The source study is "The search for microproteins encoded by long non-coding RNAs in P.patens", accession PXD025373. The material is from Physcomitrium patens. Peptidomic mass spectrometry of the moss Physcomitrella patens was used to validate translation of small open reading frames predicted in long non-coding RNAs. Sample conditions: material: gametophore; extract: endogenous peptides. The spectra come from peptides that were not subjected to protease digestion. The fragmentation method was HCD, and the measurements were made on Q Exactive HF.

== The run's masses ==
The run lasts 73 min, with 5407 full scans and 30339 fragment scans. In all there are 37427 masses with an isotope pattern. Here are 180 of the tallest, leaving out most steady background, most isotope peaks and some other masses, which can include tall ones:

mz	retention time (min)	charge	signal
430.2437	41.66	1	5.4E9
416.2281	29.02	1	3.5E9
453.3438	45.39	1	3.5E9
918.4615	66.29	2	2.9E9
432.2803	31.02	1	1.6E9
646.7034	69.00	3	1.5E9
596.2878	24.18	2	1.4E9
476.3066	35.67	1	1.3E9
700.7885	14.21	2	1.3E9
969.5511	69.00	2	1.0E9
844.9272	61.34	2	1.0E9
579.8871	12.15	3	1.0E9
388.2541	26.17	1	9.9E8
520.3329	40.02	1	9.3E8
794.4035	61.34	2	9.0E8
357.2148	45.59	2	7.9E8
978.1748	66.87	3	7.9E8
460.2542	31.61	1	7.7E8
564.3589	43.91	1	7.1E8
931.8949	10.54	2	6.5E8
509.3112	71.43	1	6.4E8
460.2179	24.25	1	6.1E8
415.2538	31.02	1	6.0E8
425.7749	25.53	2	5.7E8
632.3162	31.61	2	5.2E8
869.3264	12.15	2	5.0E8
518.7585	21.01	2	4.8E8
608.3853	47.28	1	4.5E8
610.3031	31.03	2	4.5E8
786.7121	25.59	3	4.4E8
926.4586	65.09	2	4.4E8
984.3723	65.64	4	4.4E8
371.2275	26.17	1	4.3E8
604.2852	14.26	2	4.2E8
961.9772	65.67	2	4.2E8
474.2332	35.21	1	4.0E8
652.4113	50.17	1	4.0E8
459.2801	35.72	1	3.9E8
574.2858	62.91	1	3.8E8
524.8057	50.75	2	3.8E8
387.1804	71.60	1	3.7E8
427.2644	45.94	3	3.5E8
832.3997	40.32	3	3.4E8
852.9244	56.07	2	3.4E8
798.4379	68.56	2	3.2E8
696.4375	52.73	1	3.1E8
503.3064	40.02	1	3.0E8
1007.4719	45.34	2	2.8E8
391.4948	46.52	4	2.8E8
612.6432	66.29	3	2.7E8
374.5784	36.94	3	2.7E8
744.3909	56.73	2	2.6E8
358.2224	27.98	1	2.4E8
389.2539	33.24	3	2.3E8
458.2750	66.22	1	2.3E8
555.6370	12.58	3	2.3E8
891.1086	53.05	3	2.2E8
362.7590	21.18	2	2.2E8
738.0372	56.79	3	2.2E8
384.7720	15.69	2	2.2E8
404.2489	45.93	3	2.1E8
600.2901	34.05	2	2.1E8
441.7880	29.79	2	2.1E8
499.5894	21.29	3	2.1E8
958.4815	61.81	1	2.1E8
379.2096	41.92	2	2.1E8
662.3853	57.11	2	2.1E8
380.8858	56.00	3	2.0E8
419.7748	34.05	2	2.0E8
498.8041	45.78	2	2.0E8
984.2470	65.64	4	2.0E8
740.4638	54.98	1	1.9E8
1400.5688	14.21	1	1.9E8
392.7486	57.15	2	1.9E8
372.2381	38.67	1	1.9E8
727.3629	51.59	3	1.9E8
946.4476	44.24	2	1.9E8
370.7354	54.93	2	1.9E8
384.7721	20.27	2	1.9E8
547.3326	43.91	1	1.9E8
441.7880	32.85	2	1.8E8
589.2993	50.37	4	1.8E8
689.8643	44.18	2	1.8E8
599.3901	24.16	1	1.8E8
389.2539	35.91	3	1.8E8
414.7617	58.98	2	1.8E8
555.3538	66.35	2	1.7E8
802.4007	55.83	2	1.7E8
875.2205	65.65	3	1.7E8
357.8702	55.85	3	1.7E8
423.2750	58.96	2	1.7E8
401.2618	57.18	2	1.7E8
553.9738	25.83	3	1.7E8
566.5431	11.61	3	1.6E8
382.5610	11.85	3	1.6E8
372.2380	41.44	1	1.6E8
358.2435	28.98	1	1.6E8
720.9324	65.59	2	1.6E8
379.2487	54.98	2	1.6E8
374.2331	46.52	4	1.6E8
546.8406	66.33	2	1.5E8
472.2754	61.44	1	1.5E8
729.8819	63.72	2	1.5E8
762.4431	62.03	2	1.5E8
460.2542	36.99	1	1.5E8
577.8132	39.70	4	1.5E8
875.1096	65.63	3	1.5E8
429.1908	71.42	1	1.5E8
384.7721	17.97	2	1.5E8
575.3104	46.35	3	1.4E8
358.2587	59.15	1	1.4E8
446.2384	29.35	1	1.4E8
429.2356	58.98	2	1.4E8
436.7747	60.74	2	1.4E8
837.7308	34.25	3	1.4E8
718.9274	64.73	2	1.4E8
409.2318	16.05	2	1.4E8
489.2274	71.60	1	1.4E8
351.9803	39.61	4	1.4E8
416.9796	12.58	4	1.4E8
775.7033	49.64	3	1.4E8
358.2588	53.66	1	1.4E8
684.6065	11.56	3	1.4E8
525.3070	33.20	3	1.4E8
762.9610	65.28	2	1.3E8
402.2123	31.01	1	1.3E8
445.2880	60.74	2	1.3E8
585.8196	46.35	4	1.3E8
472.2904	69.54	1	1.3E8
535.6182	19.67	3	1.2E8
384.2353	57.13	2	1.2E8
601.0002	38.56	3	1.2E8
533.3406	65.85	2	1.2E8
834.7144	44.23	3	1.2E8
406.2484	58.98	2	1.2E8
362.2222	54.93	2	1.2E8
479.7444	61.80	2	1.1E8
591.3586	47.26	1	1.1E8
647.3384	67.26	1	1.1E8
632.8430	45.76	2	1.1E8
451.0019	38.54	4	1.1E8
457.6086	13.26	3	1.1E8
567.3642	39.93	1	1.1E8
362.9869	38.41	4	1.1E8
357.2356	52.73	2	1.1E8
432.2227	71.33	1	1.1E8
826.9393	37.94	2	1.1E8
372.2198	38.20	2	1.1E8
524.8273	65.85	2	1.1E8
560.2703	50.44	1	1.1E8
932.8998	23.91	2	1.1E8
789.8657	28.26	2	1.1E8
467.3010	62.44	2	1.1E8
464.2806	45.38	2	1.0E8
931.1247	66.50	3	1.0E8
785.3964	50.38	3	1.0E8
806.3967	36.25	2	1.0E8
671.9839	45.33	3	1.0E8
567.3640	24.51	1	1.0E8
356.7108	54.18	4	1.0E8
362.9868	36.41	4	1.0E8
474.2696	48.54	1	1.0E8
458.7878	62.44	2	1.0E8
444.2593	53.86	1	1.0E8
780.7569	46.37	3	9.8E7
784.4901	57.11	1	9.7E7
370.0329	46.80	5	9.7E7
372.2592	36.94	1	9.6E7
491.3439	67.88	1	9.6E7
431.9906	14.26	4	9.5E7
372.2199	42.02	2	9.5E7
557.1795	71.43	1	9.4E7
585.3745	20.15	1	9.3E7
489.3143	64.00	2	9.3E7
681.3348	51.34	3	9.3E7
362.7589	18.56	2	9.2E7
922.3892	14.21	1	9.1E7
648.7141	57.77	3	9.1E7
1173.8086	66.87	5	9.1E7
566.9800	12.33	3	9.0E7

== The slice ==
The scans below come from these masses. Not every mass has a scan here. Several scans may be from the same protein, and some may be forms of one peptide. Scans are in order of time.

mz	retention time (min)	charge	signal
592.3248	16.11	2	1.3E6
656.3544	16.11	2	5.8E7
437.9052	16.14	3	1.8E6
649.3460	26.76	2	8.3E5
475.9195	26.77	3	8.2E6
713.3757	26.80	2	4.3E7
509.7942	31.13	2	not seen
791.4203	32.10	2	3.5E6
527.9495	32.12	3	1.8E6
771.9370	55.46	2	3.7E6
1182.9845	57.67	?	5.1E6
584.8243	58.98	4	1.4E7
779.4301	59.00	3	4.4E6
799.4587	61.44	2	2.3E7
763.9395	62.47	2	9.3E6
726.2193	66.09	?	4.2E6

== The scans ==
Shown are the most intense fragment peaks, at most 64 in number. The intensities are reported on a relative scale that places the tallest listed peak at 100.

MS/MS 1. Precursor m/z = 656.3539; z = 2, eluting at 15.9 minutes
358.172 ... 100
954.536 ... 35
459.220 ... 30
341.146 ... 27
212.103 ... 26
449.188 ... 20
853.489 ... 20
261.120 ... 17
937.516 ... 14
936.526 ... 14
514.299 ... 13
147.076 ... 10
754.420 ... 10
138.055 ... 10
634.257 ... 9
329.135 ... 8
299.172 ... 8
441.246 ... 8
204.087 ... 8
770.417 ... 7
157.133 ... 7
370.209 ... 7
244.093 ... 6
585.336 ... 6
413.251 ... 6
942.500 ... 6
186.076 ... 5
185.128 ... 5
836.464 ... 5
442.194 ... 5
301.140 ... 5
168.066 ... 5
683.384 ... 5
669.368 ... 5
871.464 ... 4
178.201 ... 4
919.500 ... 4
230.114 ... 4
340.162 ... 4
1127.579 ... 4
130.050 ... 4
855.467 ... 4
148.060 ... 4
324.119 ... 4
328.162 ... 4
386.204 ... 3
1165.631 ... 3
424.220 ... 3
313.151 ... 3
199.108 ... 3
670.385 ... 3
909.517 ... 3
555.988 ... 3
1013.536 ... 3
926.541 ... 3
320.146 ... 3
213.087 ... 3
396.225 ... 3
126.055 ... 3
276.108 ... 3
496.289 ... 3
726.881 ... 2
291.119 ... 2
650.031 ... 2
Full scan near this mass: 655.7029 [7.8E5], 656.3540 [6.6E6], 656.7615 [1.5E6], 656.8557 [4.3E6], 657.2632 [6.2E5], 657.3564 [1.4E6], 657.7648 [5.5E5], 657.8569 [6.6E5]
Rank 1: ALNAAKNAVTPNQ - very strong
Protein: Uncharacterized protein (LOC112290713, A9S6V7)
Peaks accounted for:
y1-17 130.050
y1 147.076
a2 157.133
b2 185.128
internal-TP 199.108
internal-PN 212.103
y2-17 244.093
y2 261.120
b3 299.172
internal-TPN 313.151
y3-18 340.162
y3-17 341.146
y3 358.172
b4 370.209
internal-NAVT 386.204
a5 413.251
b5-17 424.220
b5 441.246
y4-17 442.194
y4 459.220
b7 683.384
b8 754.420
b9-17 836.464
b9 853.489
y8 871.464
a10 926.541
b10-18 936.526
b10-17 937.516
y9 942.500
b10 954.536
y10 1013.536
y11 1127.579
b12 1165.631

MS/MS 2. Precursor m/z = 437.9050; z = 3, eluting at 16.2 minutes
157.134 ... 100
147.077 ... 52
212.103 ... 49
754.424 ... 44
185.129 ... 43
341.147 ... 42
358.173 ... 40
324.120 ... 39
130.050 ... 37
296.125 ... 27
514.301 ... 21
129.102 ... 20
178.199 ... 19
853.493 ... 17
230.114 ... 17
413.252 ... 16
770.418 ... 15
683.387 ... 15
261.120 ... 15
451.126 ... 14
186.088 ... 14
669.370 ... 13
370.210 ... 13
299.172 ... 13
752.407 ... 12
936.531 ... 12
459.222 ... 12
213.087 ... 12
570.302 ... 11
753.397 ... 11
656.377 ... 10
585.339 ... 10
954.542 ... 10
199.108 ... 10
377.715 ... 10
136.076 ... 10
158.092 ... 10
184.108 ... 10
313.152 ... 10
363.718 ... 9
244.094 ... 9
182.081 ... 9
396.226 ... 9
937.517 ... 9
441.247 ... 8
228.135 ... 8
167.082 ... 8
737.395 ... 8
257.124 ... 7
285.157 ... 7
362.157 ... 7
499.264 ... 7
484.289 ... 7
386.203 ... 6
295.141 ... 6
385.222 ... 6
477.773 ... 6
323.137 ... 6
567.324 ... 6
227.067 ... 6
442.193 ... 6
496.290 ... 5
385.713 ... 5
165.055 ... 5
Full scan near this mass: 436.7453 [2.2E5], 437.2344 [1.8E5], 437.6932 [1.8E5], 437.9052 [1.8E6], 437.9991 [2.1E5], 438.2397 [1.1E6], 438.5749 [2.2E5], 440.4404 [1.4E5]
Same neutral mass as scan 1, in a different charge state and at about the same time. Recurring here: that scan's b7, b8, b9, b10, y1, y2, y3 and y4.
Rank 1: ALNAAKNAVTPNQ - very strong
Protein: Uncharacterized protein (LOC112290713, A9S6V7)
Peaks accounted for:
y1-17 130.050
y1 147.077
a2 157.134
internal-NA-28 158.092
internal-PN-28 184.108
b2 185.129
internal-NA 186.088
internal-TP 199.108
internal-PN 212.103
internal-LN 228.135
y2-17 244.094
internal-NAA 257.124
y2 261.120
internal-NAV 285.157
internal-TPN-18 295.141
b3 299.172
internal-TPN 313.152
y3-17 341.147
y3 358.173
b4 370.210
b8^2 377.715
internal-NAAK 385.222
internal-NAVT 386.203
a5 413.252
b5 441.247
y4-17 442.193
y4 459.222
b10^2 477.773
b7 683.387
b8-17 737.395
b8 754.424
b9 853.493
b10-18 936.531
b10-17 937.517
b10 954.542

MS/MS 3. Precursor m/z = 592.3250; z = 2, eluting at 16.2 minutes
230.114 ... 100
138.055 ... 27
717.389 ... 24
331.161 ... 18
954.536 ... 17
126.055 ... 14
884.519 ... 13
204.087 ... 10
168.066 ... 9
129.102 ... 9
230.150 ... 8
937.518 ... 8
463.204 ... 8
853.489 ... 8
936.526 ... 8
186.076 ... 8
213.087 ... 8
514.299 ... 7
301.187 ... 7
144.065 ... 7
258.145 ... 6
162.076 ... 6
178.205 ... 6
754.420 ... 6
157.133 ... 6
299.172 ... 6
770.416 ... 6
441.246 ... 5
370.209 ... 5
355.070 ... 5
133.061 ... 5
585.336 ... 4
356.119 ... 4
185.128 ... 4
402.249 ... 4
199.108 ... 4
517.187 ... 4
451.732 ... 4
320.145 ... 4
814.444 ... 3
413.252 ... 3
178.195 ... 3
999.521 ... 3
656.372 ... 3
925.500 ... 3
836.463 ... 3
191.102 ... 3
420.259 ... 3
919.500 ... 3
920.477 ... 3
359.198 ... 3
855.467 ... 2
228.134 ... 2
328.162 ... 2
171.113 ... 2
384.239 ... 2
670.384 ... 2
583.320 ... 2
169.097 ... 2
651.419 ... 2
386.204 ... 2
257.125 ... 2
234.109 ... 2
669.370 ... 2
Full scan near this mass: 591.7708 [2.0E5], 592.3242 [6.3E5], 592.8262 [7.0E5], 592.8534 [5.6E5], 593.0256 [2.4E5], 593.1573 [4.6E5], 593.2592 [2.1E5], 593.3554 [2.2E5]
Compared with scan 2, this peptide measures about 128.06 Da lighter. The peaks in common include scan 2's b2, b3, b4, b5, b8, b9 and b10. Moved by the same mass: scan 2's y2 to 133.061 (y1 here), y3 to 230.114 (y2 here), y4 to 331.161 (y3 here).
Rank 1: ALNAAKNAVTPN - very strong
Protein: Uncharacterized protein (LOC112290713, A9S6V7)
Peaks accounted for:
y1 133.061
a2 157.133
internal-AV 171.113
b2 185.128
internal-TP 199.108
y2-17 213.087
internal-LN 228.134
y2 230.114
internal-NAA 257.125
b3 299.172
y3 331.161
b4 370.209
internal-NAVT 386.204
a5 413.252
b5 441.246
precursor-18^2 583.320
b8 754.420
y8 814.444
b9-17 836.463
b9 853.489
b10-18 936.526
b10-17 937.518
b10 954.536
y10 999.521

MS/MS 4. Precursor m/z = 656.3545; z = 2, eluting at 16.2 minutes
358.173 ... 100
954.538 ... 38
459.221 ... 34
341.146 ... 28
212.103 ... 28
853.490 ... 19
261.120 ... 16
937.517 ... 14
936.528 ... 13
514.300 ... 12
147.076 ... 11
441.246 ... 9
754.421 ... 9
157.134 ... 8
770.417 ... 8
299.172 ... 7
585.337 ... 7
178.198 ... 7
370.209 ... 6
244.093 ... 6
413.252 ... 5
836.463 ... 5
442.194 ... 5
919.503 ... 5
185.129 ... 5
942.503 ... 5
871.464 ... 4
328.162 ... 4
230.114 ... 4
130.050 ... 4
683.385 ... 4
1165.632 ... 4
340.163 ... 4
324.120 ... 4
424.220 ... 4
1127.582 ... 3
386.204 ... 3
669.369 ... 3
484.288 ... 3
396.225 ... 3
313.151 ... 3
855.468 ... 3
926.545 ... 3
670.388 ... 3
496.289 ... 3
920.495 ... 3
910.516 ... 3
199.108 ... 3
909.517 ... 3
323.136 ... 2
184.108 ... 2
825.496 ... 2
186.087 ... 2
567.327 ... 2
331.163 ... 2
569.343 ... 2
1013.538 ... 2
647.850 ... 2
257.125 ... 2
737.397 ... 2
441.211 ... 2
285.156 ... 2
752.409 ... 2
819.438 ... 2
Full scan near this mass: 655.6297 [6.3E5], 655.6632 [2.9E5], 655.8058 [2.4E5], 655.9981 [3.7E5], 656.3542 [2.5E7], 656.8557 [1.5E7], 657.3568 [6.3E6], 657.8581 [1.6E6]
Same precursor as scan 1 and at about the same time. The peaks in common include scan 1's y1, y2, y3, y4, y8, y9, y10 and y11.
Rank 1: ALNAAKNAVTPNQ - very strong
Protein: Uncharacterized protein (LOC112290713, A9S6V7)
Peaks accounted for:
y1-17 130.050
y1 147.076
a2 157.134
internal-PN-28 184.108
b2 185.129
internal-NA 186.087
internal-TP 199.108
internal-PN 212.103
y2-17 244.093
internal-NAA 257.125
y2 261.120
internal-NAV 285.156
b3 299.172
internal-TPN 313.151
y3-18 340.163
y3-17 341.146
y3 358.173
b4 370.209
internal-NAVT 386.204
a5 413.252
b5-17 424.220
y4-18 441.211
b5 441.246
y4-17 442.194
y4 459.221
b6 569.343
b7 683.385
b8-17 737.397
b8 754.421
a9 825.496
b9-17 836.463
b9 853.490
y8 871.464
a10 926.545
b10-18 936.528
b10-17 937.517
y9 942.503
b10 954.538
y10 1013.538
y11 1127.582
b12 1165.632

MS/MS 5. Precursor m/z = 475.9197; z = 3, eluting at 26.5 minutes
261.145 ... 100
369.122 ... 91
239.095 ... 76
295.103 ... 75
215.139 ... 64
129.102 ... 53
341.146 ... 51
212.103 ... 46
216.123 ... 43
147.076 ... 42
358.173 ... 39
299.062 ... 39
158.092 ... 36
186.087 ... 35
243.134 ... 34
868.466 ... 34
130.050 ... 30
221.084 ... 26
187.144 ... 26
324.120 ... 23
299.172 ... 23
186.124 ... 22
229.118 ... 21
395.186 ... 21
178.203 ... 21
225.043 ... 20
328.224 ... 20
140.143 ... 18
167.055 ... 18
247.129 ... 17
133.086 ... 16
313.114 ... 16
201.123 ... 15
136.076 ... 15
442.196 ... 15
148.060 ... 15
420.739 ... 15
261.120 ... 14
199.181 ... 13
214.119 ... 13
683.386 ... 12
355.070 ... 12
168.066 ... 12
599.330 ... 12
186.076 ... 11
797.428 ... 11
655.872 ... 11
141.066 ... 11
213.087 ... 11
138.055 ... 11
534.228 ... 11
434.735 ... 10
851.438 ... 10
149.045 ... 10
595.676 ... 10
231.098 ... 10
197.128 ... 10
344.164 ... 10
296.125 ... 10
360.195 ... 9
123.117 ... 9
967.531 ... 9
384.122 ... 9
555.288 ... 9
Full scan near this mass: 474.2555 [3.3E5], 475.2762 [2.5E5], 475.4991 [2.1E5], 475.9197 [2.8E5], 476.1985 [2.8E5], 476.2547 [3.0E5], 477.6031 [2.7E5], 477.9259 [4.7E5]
Against scan 4, this peptide measures about 114.04 Da heavier. Shared peaks include that scan's y1, y2 and y3. Shifted by that mass: scan 4's b2 to 299.172 (b3 here), b5 to 555.288 (b6 here), b6 to 683.386 (b7 here), b7 to 797.428 (b8 here), b8 to 868.466 (b9 here).
Rank 1: NALNAAKNAVTPNQ - very strong
Protein: Uncharacterized protein (LOC112290713, A9S6V7)
Peaks accounted for:
y1-17 130.050
y1 147.076
a2 158.092
b2 186.087
y2 261.120
b3 299.172
y3-17 341.146
y3 358.173
b9^2 434.735
y4-17 442.196
b6 555.288
b7 683.386
b8 797.428
b9-17 851.438
b9 868.466
b10 967.531

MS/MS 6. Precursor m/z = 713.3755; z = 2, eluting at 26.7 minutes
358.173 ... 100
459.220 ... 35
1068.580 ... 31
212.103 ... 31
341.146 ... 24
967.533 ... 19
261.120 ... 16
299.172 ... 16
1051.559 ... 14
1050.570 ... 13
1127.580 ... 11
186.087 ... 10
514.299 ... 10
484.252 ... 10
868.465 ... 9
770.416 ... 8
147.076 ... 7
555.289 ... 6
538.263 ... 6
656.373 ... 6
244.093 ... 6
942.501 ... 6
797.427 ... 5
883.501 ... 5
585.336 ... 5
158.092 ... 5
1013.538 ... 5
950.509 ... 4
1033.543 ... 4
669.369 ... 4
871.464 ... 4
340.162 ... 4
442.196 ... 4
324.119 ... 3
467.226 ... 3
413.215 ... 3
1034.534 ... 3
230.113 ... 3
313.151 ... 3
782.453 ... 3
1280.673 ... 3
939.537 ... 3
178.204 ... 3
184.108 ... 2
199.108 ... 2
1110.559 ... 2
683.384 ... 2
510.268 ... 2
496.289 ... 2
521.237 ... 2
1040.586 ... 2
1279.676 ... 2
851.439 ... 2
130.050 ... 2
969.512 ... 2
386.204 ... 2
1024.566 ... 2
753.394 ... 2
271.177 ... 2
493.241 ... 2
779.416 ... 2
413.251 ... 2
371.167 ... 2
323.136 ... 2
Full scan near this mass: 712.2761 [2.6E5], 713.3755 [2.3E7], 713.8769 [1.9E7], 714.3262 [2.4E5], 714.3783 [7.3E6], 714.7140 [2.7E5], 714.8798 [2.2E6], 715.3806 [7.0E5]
The same neutral mass as scan 5, in a different charge state and at about the same time. Recurring here: that scan's b6, b7, b8, b9, b10, y1, y2 and y3.
Rank 1: NALNAAKNAVTPNQ - very strong
Protein: Uncharacterized protein (LOC112290713, A9S6V7)
Peaks accounted for:
y1-17 130.050
y1 147.076
a2 158.092
internal-PN-28 184.108
b2 186.087
internal-TP 199.108
internal-PN 212.103
y2-17 244.093
y2 261.120
a3 271.177
b3 299.172
internal-TPN 313.151
y3-18 340.162
y3-17 341.146
y3 358.173
internal-NAVT 386.204
b4 413.215
internal-KNAV 413.251
y4-17 442.196
y4 459.220
b5-17 467.226
b5 484.252
b6-17 538.263
b6 555.289
b7 683.384
b8-18 779.416
b8 797.427
b9-17 851.439
b9 868.465
y8 871.464
a10 939.537
y9 942.501
b10-17 950.509
b10 967.533
y10 1013.538
a11 1040.586
b11-18 1050.570
b11-17 1051.559
b11 1068.580
y11-17 1110.559
y11 1127.580
b13 1279.676
b13 M+1 1280.673

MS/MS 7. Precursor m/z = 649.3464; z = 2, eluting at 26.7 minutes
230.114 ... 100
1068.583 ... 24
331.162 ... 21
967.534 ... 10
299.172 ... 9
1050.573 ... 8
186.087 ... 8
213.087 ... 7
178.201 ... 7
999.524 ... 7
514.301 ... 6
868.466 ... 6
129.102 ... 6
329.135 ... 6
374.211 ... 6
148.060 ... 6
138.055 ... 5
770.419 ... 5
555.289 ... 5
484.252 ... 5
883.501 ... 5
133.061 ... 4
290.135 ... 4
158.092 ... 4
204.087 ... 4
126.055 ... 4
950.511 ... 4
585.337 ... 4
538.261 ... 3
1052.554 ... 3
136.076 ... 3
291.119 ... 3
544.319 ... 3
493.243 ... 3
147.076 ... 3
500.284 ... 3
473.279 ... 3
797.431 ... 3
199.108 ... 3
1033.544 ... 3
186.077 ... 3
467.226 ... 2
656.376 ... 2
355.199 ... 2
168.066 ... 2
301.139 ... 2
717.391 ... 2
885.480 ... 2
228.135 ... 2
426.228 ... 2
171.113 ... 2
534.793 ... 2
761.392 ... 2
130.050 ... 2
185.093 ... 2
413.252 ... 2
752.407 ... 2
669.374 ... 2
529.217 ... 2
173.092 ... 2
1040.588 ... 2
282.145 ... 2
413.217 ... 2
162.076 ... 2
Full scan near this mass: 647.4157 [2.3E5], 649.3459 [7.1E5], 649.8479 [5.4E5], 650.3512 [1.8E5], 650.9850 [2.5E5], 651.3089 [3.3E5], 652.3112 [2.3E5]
Relative to scan 3, the neutral mass is about 114.04 Da heavier. The peaks in common include that scan's y1, y2, y3 and y10. Moved by the same mass: that scan's b2 to 299.172 (b3 here), b3 to 413.217 (b4 here), b4 to 484.252 (b5 here), b5 to 555.289 (b6 here), b8 to 868.466 (b9 here).
Rank 1: NALNAAKNAVTPN - very strong
Protein: Uncharacterized protein (LOC112290713, A9S6V7)
Peaks accounted for:
y1 133.061
a2 158.092
internal-AV 171.113
b2 186.087
internal-TP 199.108
y2-17 213.087
internal-LN 228.135
y2 230.114
b3-17 282.145
b3 299.172
y3 331.162
b4 413.217
internal-KNAV 413.252
b5-17 467.226
b5 484.252
b11^2 534.793
b6-17 538.261
b6 555.289
b8 797.431
b9 868.466
y9 885.480
b10-17 950.511
b10 967.534
y10 999.524
a11 1040.588
b11-18 1050.573
b11 1068.583

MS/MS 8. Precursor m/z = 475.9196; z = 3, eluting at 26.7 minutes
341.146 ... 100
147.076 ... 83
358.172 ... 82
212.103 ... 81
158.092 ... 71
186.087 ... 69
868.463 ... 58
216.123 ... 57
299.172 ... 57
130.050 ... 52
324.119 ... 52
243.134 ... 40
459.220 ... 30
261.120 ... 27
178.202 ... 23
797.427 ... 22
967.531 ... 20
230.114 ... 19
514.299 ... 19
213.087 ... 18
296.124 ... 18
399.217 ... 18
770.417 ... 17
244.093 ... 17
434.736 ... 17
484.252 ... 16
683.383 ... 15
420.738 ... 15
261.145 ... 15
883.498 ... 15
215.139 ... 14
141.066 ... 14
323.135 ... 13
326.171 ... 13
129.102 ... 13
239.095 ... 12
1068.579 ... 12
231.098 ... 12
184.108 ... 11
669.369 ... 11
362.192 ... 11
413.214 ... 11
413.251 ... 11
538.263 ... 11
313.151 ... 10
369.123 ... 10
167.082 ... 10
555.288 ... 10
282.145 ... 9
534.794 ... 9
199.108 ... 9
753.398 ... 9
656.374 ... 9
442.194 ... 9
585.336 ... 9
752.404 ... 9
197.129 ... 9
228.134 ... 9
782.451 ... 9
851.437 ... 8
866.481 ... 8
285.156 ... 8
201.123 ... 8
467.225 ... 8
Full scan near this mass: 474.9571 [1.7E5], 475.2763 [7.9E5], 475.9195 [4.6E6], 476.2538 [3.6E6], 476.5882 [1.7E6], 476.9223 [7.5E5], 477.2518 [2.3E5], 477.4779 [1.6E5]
Same precursor as scan 5 and at about the same time. Shared peaks include that scan's b7, b8, b9, b9^2, b10, y1, y2 and y3.
Rank 1: NALNAAKNAVTPNQ - very strong
Protein: Uncharacterized protein (LOC112290713, A9S6V7)
Peaks accounted for:
y1-17 130.050
y1 147.076
a2 158.092
internal-PN-28 184.108
b2 186.087
internal-TP 199.108
internal-VT 201.123
internal-PN 212.103
internal-LN 228.134
y2-17 244.093
y2 261.120
b3-17 282.145
internal-NAV 285.156
b3 299.172
internal-TPN 313.151
y3-17 341.146
y3 358.172
b8^2 399.217
b4 413.214
internal-KNAV 413.251
b9^2 434.736
y4-17 442.194
y4 459.220
b5-17 467.225
b5 484.252
b11^2 534.794
b6-17 538.263
b6 555.288
b7 683.383
b8 797.427
b9-17 851.437
b9 868.463
b10 967.531
b11 1068.579

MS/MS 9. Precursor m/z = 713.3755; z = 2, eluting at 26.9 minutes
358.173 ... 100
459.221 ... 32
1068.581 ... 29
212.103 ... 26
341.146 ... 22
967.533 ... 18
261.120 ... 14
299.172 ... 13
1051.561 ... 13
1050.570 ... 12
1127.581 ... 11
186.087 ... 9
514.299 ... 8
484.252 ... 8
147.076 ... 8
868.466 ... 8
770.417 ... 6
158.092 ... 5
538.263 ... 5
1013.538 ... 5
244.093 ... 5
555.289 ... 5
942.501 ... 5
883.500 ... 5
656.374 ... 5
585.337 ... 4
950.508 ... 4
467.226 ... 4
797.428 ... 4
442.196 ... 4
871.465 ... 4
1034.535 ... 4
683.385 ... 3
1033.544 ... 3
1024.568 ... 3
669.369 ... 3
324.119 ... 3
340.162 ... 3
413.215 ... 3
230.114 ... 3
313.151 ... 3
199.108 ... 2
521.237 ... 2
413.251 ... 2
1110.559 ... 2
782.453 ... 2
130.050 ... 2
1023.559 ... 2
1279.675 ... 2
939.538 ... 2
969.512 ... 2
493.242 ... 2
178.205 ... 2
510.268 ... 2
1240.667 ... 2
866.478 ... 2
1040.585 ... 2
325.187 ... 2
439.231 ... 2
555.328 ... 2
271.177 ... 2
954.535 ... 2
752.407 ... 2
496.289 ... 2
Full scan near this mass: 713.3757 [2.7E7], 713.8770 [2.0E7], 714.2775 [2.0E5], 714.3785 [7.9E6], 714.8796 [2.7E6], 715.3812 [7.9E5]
Same precursor as scan 6 and at about the same time. Shared peaks include that scan's y1, y2, y3, y4, y8, y9, y10 and y11.
Rank 1: NALNAAKNAVTPNQ - very strong
Protein: Uncharacterized protein (LOC112290713, A9S6V7)
Peaks accounted for:
y1-17 130.050
y1 147.076
a2 158.092
b2 186.087
internal-TP 199.108
internal-PN 212.103
y2-17 244.093
y2 261.120
a3 271.177
b3 299.172
internal-TPN 313.151
y3-18 340.162
y3-17 341.146
y3 358.173
b4 413.215
internal-KNAV 413.251
y4-17 442.196
y4 459.221
b5-17 467.226
b5 484.252
b6-17 538.263
b6 555.289
b7 683.385
b8 797.428
b9 868.466
y8 871.465
a10 939.538
y9 942.501
b10-17 950.508
b10 967.533
y10 1013.538
a11 1040.585
b11-18 1050.570
b11-17 1051.561
b11 1068.581
y11-17 1110.559
y11 1127.581
y12 1240.667
b13 1279.675

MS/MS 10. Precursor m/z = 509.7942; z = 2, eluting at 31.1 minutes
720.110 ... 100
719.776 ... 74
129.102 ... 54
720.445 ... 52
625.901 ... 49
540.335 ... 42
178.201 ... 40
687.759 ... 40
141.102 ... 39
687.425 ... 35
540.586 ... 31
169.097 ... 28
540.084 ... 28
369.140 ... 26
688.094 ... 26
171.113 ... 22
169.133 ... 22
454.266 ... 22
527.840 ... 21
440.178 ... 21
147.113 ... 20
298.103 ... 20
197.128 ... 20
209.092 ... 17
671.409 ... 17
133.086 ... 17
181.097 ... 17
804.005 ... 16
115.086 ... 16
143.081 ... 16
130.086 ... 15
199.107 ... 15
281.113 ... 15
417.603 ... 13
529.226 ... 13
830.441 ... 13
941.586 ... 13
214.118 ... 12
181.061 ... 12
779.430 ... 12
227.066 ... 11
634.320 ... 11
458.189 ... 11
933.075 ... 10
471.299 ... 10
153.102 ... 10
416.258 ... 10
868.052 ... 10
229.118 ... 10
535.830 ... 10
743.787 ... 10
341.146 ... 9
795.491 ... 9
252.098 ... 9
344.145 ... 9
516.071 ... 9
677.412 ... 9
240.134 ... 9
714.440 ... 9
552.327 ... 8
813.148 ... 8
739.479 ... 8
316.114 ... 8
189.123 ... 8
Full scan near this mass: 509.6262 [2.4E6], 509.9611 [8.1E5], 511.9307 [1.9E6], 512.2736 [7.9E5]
Rank 1: none found

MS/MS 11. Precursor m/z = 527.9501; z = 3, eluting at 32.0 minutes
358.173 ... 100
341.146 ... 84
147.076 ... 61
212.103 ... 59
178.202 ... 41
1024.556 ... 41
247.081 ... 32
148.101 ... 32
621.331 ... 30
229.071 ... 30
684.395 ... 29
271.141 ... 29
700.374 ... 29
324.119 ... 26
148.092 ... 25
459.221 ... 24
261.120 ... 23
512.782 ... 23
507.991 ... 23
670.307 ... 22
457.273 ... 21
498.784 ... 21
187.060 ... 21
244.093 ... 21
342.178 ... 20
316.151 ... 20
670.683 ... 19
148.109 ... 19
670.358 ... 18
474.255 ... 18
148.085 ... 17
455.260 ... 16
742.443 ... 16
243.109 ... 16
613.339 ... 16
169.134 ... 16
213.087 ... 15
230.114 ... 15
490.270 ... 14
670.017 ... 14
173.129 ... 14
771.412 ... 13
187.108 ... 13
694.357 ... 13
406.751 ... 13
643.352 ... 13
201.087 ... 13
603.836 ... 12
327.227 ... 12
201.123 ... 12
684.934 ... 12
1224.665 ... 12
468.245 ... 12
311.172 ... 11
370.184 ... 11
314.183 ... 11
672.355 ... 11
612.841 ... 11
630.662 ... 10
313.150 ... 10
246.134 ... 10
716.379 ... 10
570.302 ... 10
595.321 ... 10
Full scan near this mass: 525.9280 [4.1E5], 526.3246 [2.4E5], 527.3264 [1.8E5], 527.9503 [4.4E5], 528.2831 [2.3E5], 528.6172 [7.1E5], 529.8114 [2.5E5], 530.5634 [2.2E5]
Compared with scan 5, this peptide measures about 156.09 Da heavier. Recurring here: scan 5's y1, y2 and y3. Shifted by that mass, divided by the ion's charge: scan 5's b2 to 342.178 (b4 here), b3 to 455.260 (b5 here), b9 to 1024.556 (b11 here), b9^2 to 512.782 (b11^2 here).
Rank 1: VGNALNAAKNAVTPNQ - very strong
Protein: Uncharacterized protein (LOC112290713, A9S6V7)
Peaks accounted for:
y1 147.076
y2-18 243.109
y2-17 244.093
y2 261.120
b3 271.141
internal-TPN 313.150
a4 314.183
y3-17 341.146
b4 342.178
y3 358.173
b5 455.260
y4 459.221
b11^2 512.782
b13-18^2 603.836
b13^2 612.841
b13^2 M+1 613.339
b8-17 694.357
b11 1024.556
b13 1224.665

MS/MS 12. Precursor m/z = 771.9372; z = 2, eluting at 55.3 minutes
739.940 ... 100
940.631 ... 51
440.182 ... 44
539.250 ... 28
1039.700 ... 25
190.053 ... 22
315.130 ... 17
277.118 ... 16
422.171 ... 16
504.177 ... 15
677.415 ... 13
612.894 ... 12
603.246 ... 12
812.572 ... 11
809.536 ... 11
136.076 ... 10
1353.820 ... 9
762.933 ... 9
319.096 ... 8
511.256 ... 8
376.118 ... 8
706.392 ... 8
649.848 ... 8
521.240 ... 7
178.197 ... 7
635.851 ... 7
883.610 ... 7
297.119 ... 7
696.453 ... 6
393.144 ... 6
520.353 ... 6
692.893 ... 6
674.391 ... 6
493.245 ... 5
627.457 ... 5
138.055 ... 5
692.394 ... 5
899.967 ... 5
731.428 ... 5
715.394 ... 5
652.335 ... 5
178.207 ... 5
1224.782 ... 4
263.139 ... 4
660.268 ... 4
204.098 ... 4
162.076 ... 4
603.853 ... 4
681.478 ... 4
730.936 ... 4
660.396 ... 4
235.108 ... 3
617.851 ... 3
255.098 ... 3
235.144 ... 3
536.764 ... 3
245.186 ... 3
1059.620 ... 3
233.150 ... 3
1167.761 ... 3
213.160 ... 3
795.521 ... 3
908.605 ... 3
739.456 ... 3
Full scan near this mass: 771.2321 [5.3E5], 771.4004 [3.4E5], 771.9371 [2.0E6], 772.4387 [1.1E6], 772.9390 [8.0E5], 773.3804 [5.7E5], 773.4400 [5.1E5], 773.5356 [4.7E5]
Rank 1: [+42.0106]-M[+15.9949]EGQVGAGKRILIL - very strong
Protein: DJ-1/PfpI domain-containing protein (LOC112288629, A9RPR5)
Peaks accounted for:
b1 190.053
y2 245.186
b2-64 255.098
internal-EGQ-18 297.119
internal-EGQ 315.130
b2 319.096
b3 376.118
b4-64 440.182
b4 504.177
y10^2 520.353
b10^2 536.764
b5-64 539.250
b5 603.246
y12^2 612.894
y5 627.457
b12^2 649.848
b6 660.268
y13^2 677.415
b13^2 706.392
precursor-64^2 739.940
precursor-18^2 762.933
y7 812.572
y8 883.610
y9 940.631
y10 1039.700
y11 1167.761
y12 1224.782
y13 1353.820

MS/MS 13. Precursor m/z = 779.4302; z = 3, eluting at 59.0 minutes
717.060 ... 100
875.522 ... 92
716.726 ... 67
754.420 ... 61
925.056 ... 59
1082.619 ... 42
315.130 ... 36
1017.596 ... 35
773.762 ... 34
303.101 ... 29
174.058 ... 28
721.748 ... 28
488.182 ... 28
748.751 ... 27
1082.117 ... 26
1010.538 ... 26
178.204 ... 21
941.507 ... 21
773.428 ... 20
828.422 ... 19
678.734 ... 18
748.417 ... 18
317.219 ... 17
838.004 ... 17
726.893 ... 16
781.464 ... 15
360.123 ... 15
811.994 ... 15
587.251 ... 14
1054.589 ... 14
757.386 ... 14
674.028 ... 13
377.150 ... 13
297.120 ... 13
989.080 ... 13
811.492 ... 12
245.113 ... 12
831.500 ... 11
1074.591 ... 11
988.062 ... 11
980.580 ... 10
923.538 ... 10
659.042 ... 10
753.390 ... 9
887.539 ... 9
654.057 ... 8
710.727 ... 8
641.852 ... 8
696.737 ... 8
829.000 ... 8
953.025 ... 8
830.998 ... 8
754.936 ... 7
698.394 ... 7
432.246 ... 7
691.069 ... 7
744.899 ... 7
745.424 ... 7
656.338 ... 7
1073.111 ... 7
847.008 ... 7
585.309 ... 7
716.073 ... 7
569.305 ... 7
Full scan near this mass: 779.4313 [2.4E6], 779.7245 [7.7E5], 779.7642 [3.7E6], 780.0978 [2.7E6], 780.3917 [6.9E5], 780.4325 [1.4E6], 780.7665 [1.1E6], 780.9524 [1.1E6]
Rank 1: [+42.0106]-MEGQVGAGKRILILATSHDKLG - very strong
Protein: DJ-1/PfpI domain-containing protein (LOC112288629, A9RPR5)
Peaks accounted for:
b1 174.058
internal-EGQ-18 297.120
b2 303.101
internal-EGQ 315.130
y3 317.219
b3 360.123
y4 432.246
b4 488.182
y5 569.305
b11^2 585.309
b5 587.251
b12^2 641.852
y6 656.338
y20^3 678.734
b13^2 698.394
y21^3 721.748
b14^2 754.936
y7 757.386
precursor-18^3 773.428
precursor-17^3 773.762
y15^2 811.492
y15^2 M+1 811.994
y8 828.422
y16-18^2 838.004
y16^2 847.008
y17^2 875.522
y18^2 925.056
y9 941.507
b18^2 953.025
y19-17^2 980.580
y19^2 989.080
b19^2 1010.538
y20^2 1017.596
y10 1054.589
y21-18^2 1073.111
b20^2 1074.591
y21^2 1082.117
y21^2 M+1 1082.619

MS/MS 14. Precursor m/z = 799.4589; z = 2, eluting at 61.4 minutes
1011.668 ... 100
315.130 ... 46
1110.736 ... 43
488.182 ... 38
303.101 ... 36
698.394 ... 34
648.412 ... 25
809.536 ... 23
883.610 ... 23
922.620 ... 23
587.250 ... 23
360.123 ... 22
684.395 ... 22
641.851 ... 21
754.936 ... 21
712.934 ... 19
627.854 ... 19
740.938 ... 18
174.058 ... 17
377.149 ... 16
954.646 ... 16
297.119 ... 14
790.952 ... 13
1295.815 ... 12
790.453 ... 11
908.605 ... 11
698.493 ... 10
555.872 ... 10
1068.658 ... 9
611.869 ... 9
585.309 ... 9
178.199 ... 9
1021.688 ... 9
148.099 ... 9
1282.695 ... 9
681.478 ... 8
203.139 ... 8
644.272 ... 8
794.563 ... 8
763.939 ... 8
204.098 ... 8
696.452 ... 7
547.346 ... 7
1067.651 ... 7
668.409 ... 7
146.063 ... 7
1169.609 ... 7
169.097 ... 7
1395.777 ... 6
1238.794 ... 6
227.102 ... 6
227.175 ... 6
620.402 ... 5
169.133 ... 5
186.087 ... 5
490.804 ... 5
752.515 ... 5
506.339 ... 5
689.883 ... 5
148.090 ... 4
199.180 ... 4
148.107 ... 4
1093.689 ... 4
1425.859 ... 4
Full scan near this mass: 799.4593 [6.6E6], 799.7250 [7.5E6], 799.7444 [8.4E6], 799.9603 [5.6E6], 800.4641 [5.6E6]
Compared with scan 13, the neutral mass is about 738.37 Da lighter. The peaks in common include scan 13's b2, b3, b4, b5, b11^2, b12^2, b13^2 and b14^2. Shifted by that mass, divided by the ion's charge: that scan's y9 to 203.139 (y2 here), y17^2 to 506.339 (y10^2 here), y18^2 to 555.872 (y11^2 here), y20^2 to 648.412 (y13^2 here), y21^2 to 712.934 (y14^2 here).
Rank 1: [+42.0106]-MEGQVGAGKRILILA - very strong
Protein: DJ-1/PfpI domain-containing protein (LOC112288629, A9RPR5)
Peaks accounted for:
a1 146.063
b1 174.058
internal-GQ 186.087
internal-IL-28 199.180
y2 203.139
internal-IL 227.175
internal-EGQ-18 297.119
b2 303.101
internal-EGQ 315.130
b3 360.123
b4 488.182
y10^2 506.339
y11^2 555.872
b11^2 585.309
b5 587.250
b12^2 641.851
b6 644.272
y13^2 648.412
b13-17^2 689.883
b13^2 698.394
y6 698.493
y14^2 712.934
b14^2 754.936
precursor-18^2 790.453
precursor-17^2 790.952
y8 883.610
y9 954.646
y10 1011.668
y11 1110.736
b11 1169.609
y12 1238.794
b12 1282.695
y13 1295.815
b13 1395.777

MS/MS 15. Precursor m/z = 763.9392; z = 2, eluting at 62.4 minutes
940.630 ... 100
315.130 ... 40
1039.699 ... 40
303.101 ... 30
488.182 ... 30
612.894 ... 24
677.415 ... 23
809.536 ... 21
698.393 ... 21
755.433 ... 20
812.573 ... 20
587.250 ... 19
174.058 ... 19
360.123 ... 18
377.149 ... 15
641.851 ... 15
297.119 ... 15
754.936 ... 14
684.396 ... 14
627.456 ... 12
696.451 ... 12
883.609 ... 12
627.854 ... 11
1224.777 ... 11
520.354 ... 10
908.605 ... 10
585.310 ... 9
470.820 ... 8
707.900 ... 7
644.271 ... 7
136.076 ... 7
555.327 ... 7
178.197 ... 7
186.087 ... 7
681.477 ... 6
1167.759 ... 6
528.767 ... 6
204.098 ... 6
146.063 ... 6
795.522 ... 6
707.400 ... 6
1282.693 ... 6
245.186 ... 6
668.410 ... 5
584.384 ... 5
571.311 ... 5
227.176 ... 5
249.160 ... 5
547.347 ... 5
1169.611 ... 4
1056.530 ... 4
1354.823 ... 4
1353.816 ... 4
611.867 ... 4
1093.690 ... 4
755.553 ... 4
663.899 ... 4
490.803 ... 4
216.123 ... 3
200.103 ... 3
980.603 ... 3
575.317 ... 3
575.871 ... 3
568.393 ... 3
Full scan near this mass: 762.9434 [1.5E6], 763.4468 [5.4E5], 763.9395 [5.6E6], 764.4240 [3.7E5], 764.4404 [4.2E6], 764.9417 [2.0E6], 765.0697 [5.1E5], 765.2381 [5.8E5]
Relative to scan 12, this peptide measures about 16.00 Da lighter. The peaks in common include scan 12's y9, y10, y10^2, y11, y12, y12^2, y13 and y13^2. Shifted by that mass: scan 12's b1 to 174.058, b2 to 303.101, b3 to 360.123, b4 to 488.182, b5 to 587.250.
Rank 1: [+42.0106]-MEGQVGAGKRILIL - very strong
Protein: DJ-1/PfpI domain-containing protein (LOC112288629, A9RPR5)
Peaks accounted for:
a1 146.063
b1 174.058
internal-GQ 186.087
y2-18 227.176
y2 245.186
internal-EGQ-18 297.119
b2 303.101
internal-EGQ 315.130
b3 360.123
y9^2 470.820
b4 488.182
y10^2 520.354
b10^2 528.767
y11-17^2 575.871
y11^2 584.384
b11^2 585.310
b5 587.250
y12^2 612.894
y5 627.456
b12^2 641.851
b6 644.271
y13-18^2 668.410
y13^2 677.415
b13^2 698.393
precursor-18^2 754.936
precursor-17^2 755.433
y6 755.553
y7 812.573
y8 883.609
y9 940.630
y10 1039.699
b10 1056.530
y11 1167.759
b11 1169.611
y12 1224.777
b12 1282.693
y13 1353.816
y13 M+1 1354.823

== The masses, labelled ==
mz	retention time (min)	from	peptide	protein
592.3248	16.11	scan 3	ALNAAKNAVTPN	Uncharacterized protein (A9S6V7)
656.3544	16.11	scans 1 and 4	ALNAAKNAVTPNQ	Uncharacterized protein (A9S6V7)
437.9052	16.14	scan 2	ALNAAKNAVTPNQ	Uncharacterized protein (A9S6V7)
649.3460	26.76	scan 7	NALNAAKNAVTPN	Uncharacterized protein (A9S6V7)
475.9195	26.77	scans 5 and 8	NALNAAKNAVTPNQ	Uncharacterized protein (A9S6V7)
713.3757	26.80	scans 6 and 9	NALNAAKNAVTPNQ	Uncharacterized protein (A9S6V7)
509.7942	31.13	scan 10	unknown	-
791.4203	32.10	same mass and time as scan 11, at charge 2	VGNALNAAKNAVTPNQ	Uncharacterized protein (A9S6V7)
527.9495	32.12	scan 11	VGNALNAAKNAVTPNQ	Uncharacterized protein (A9S6V7)
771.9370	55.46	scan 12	[+42.0106]-M[+15.9949]EGQVGAGKRILIL	DJ-1/PfpI domain-containing protein (A9RPR5)
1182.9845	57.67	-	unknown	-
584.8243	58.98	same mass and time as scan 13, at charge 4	[+42.0106]-MEGQVGAGKRILILATSHDKLG	DJ-1/PfpI domain-containing protein (A9RPR5)
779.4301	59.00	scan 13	[+42.0106]-MEGQVGAGKRILILATSHDKLG	DJ-1/PfpI domain-containing protein (A9RPR5)
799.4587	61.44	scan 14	[+42.0106]-MEGQVGAGKRILILA	DJ-1/PfpI domain-containing protein (A9RPR5)
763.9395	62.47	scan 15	[+42.0106]-MEGQVGAGKRILIL	DJ-1/PfpI domain-containing protein (A9RPR5)
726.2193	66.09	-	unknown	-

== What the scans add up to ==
- Scans 1, 2, 3, 4, 5, 6, 7, 8, 9 and 11: 5 peptides of Uncharacterized protein (LOC112290713, A9S6V7). These scans cover residues 124-139 of its 139 residues.
- Scans 12, 13, 14 and 15: 3 peptides of DJ-1/PfpI domain-containing protein (LOC112288629, A9RPR5). These scans cover residues 1-22 of its 233 residues.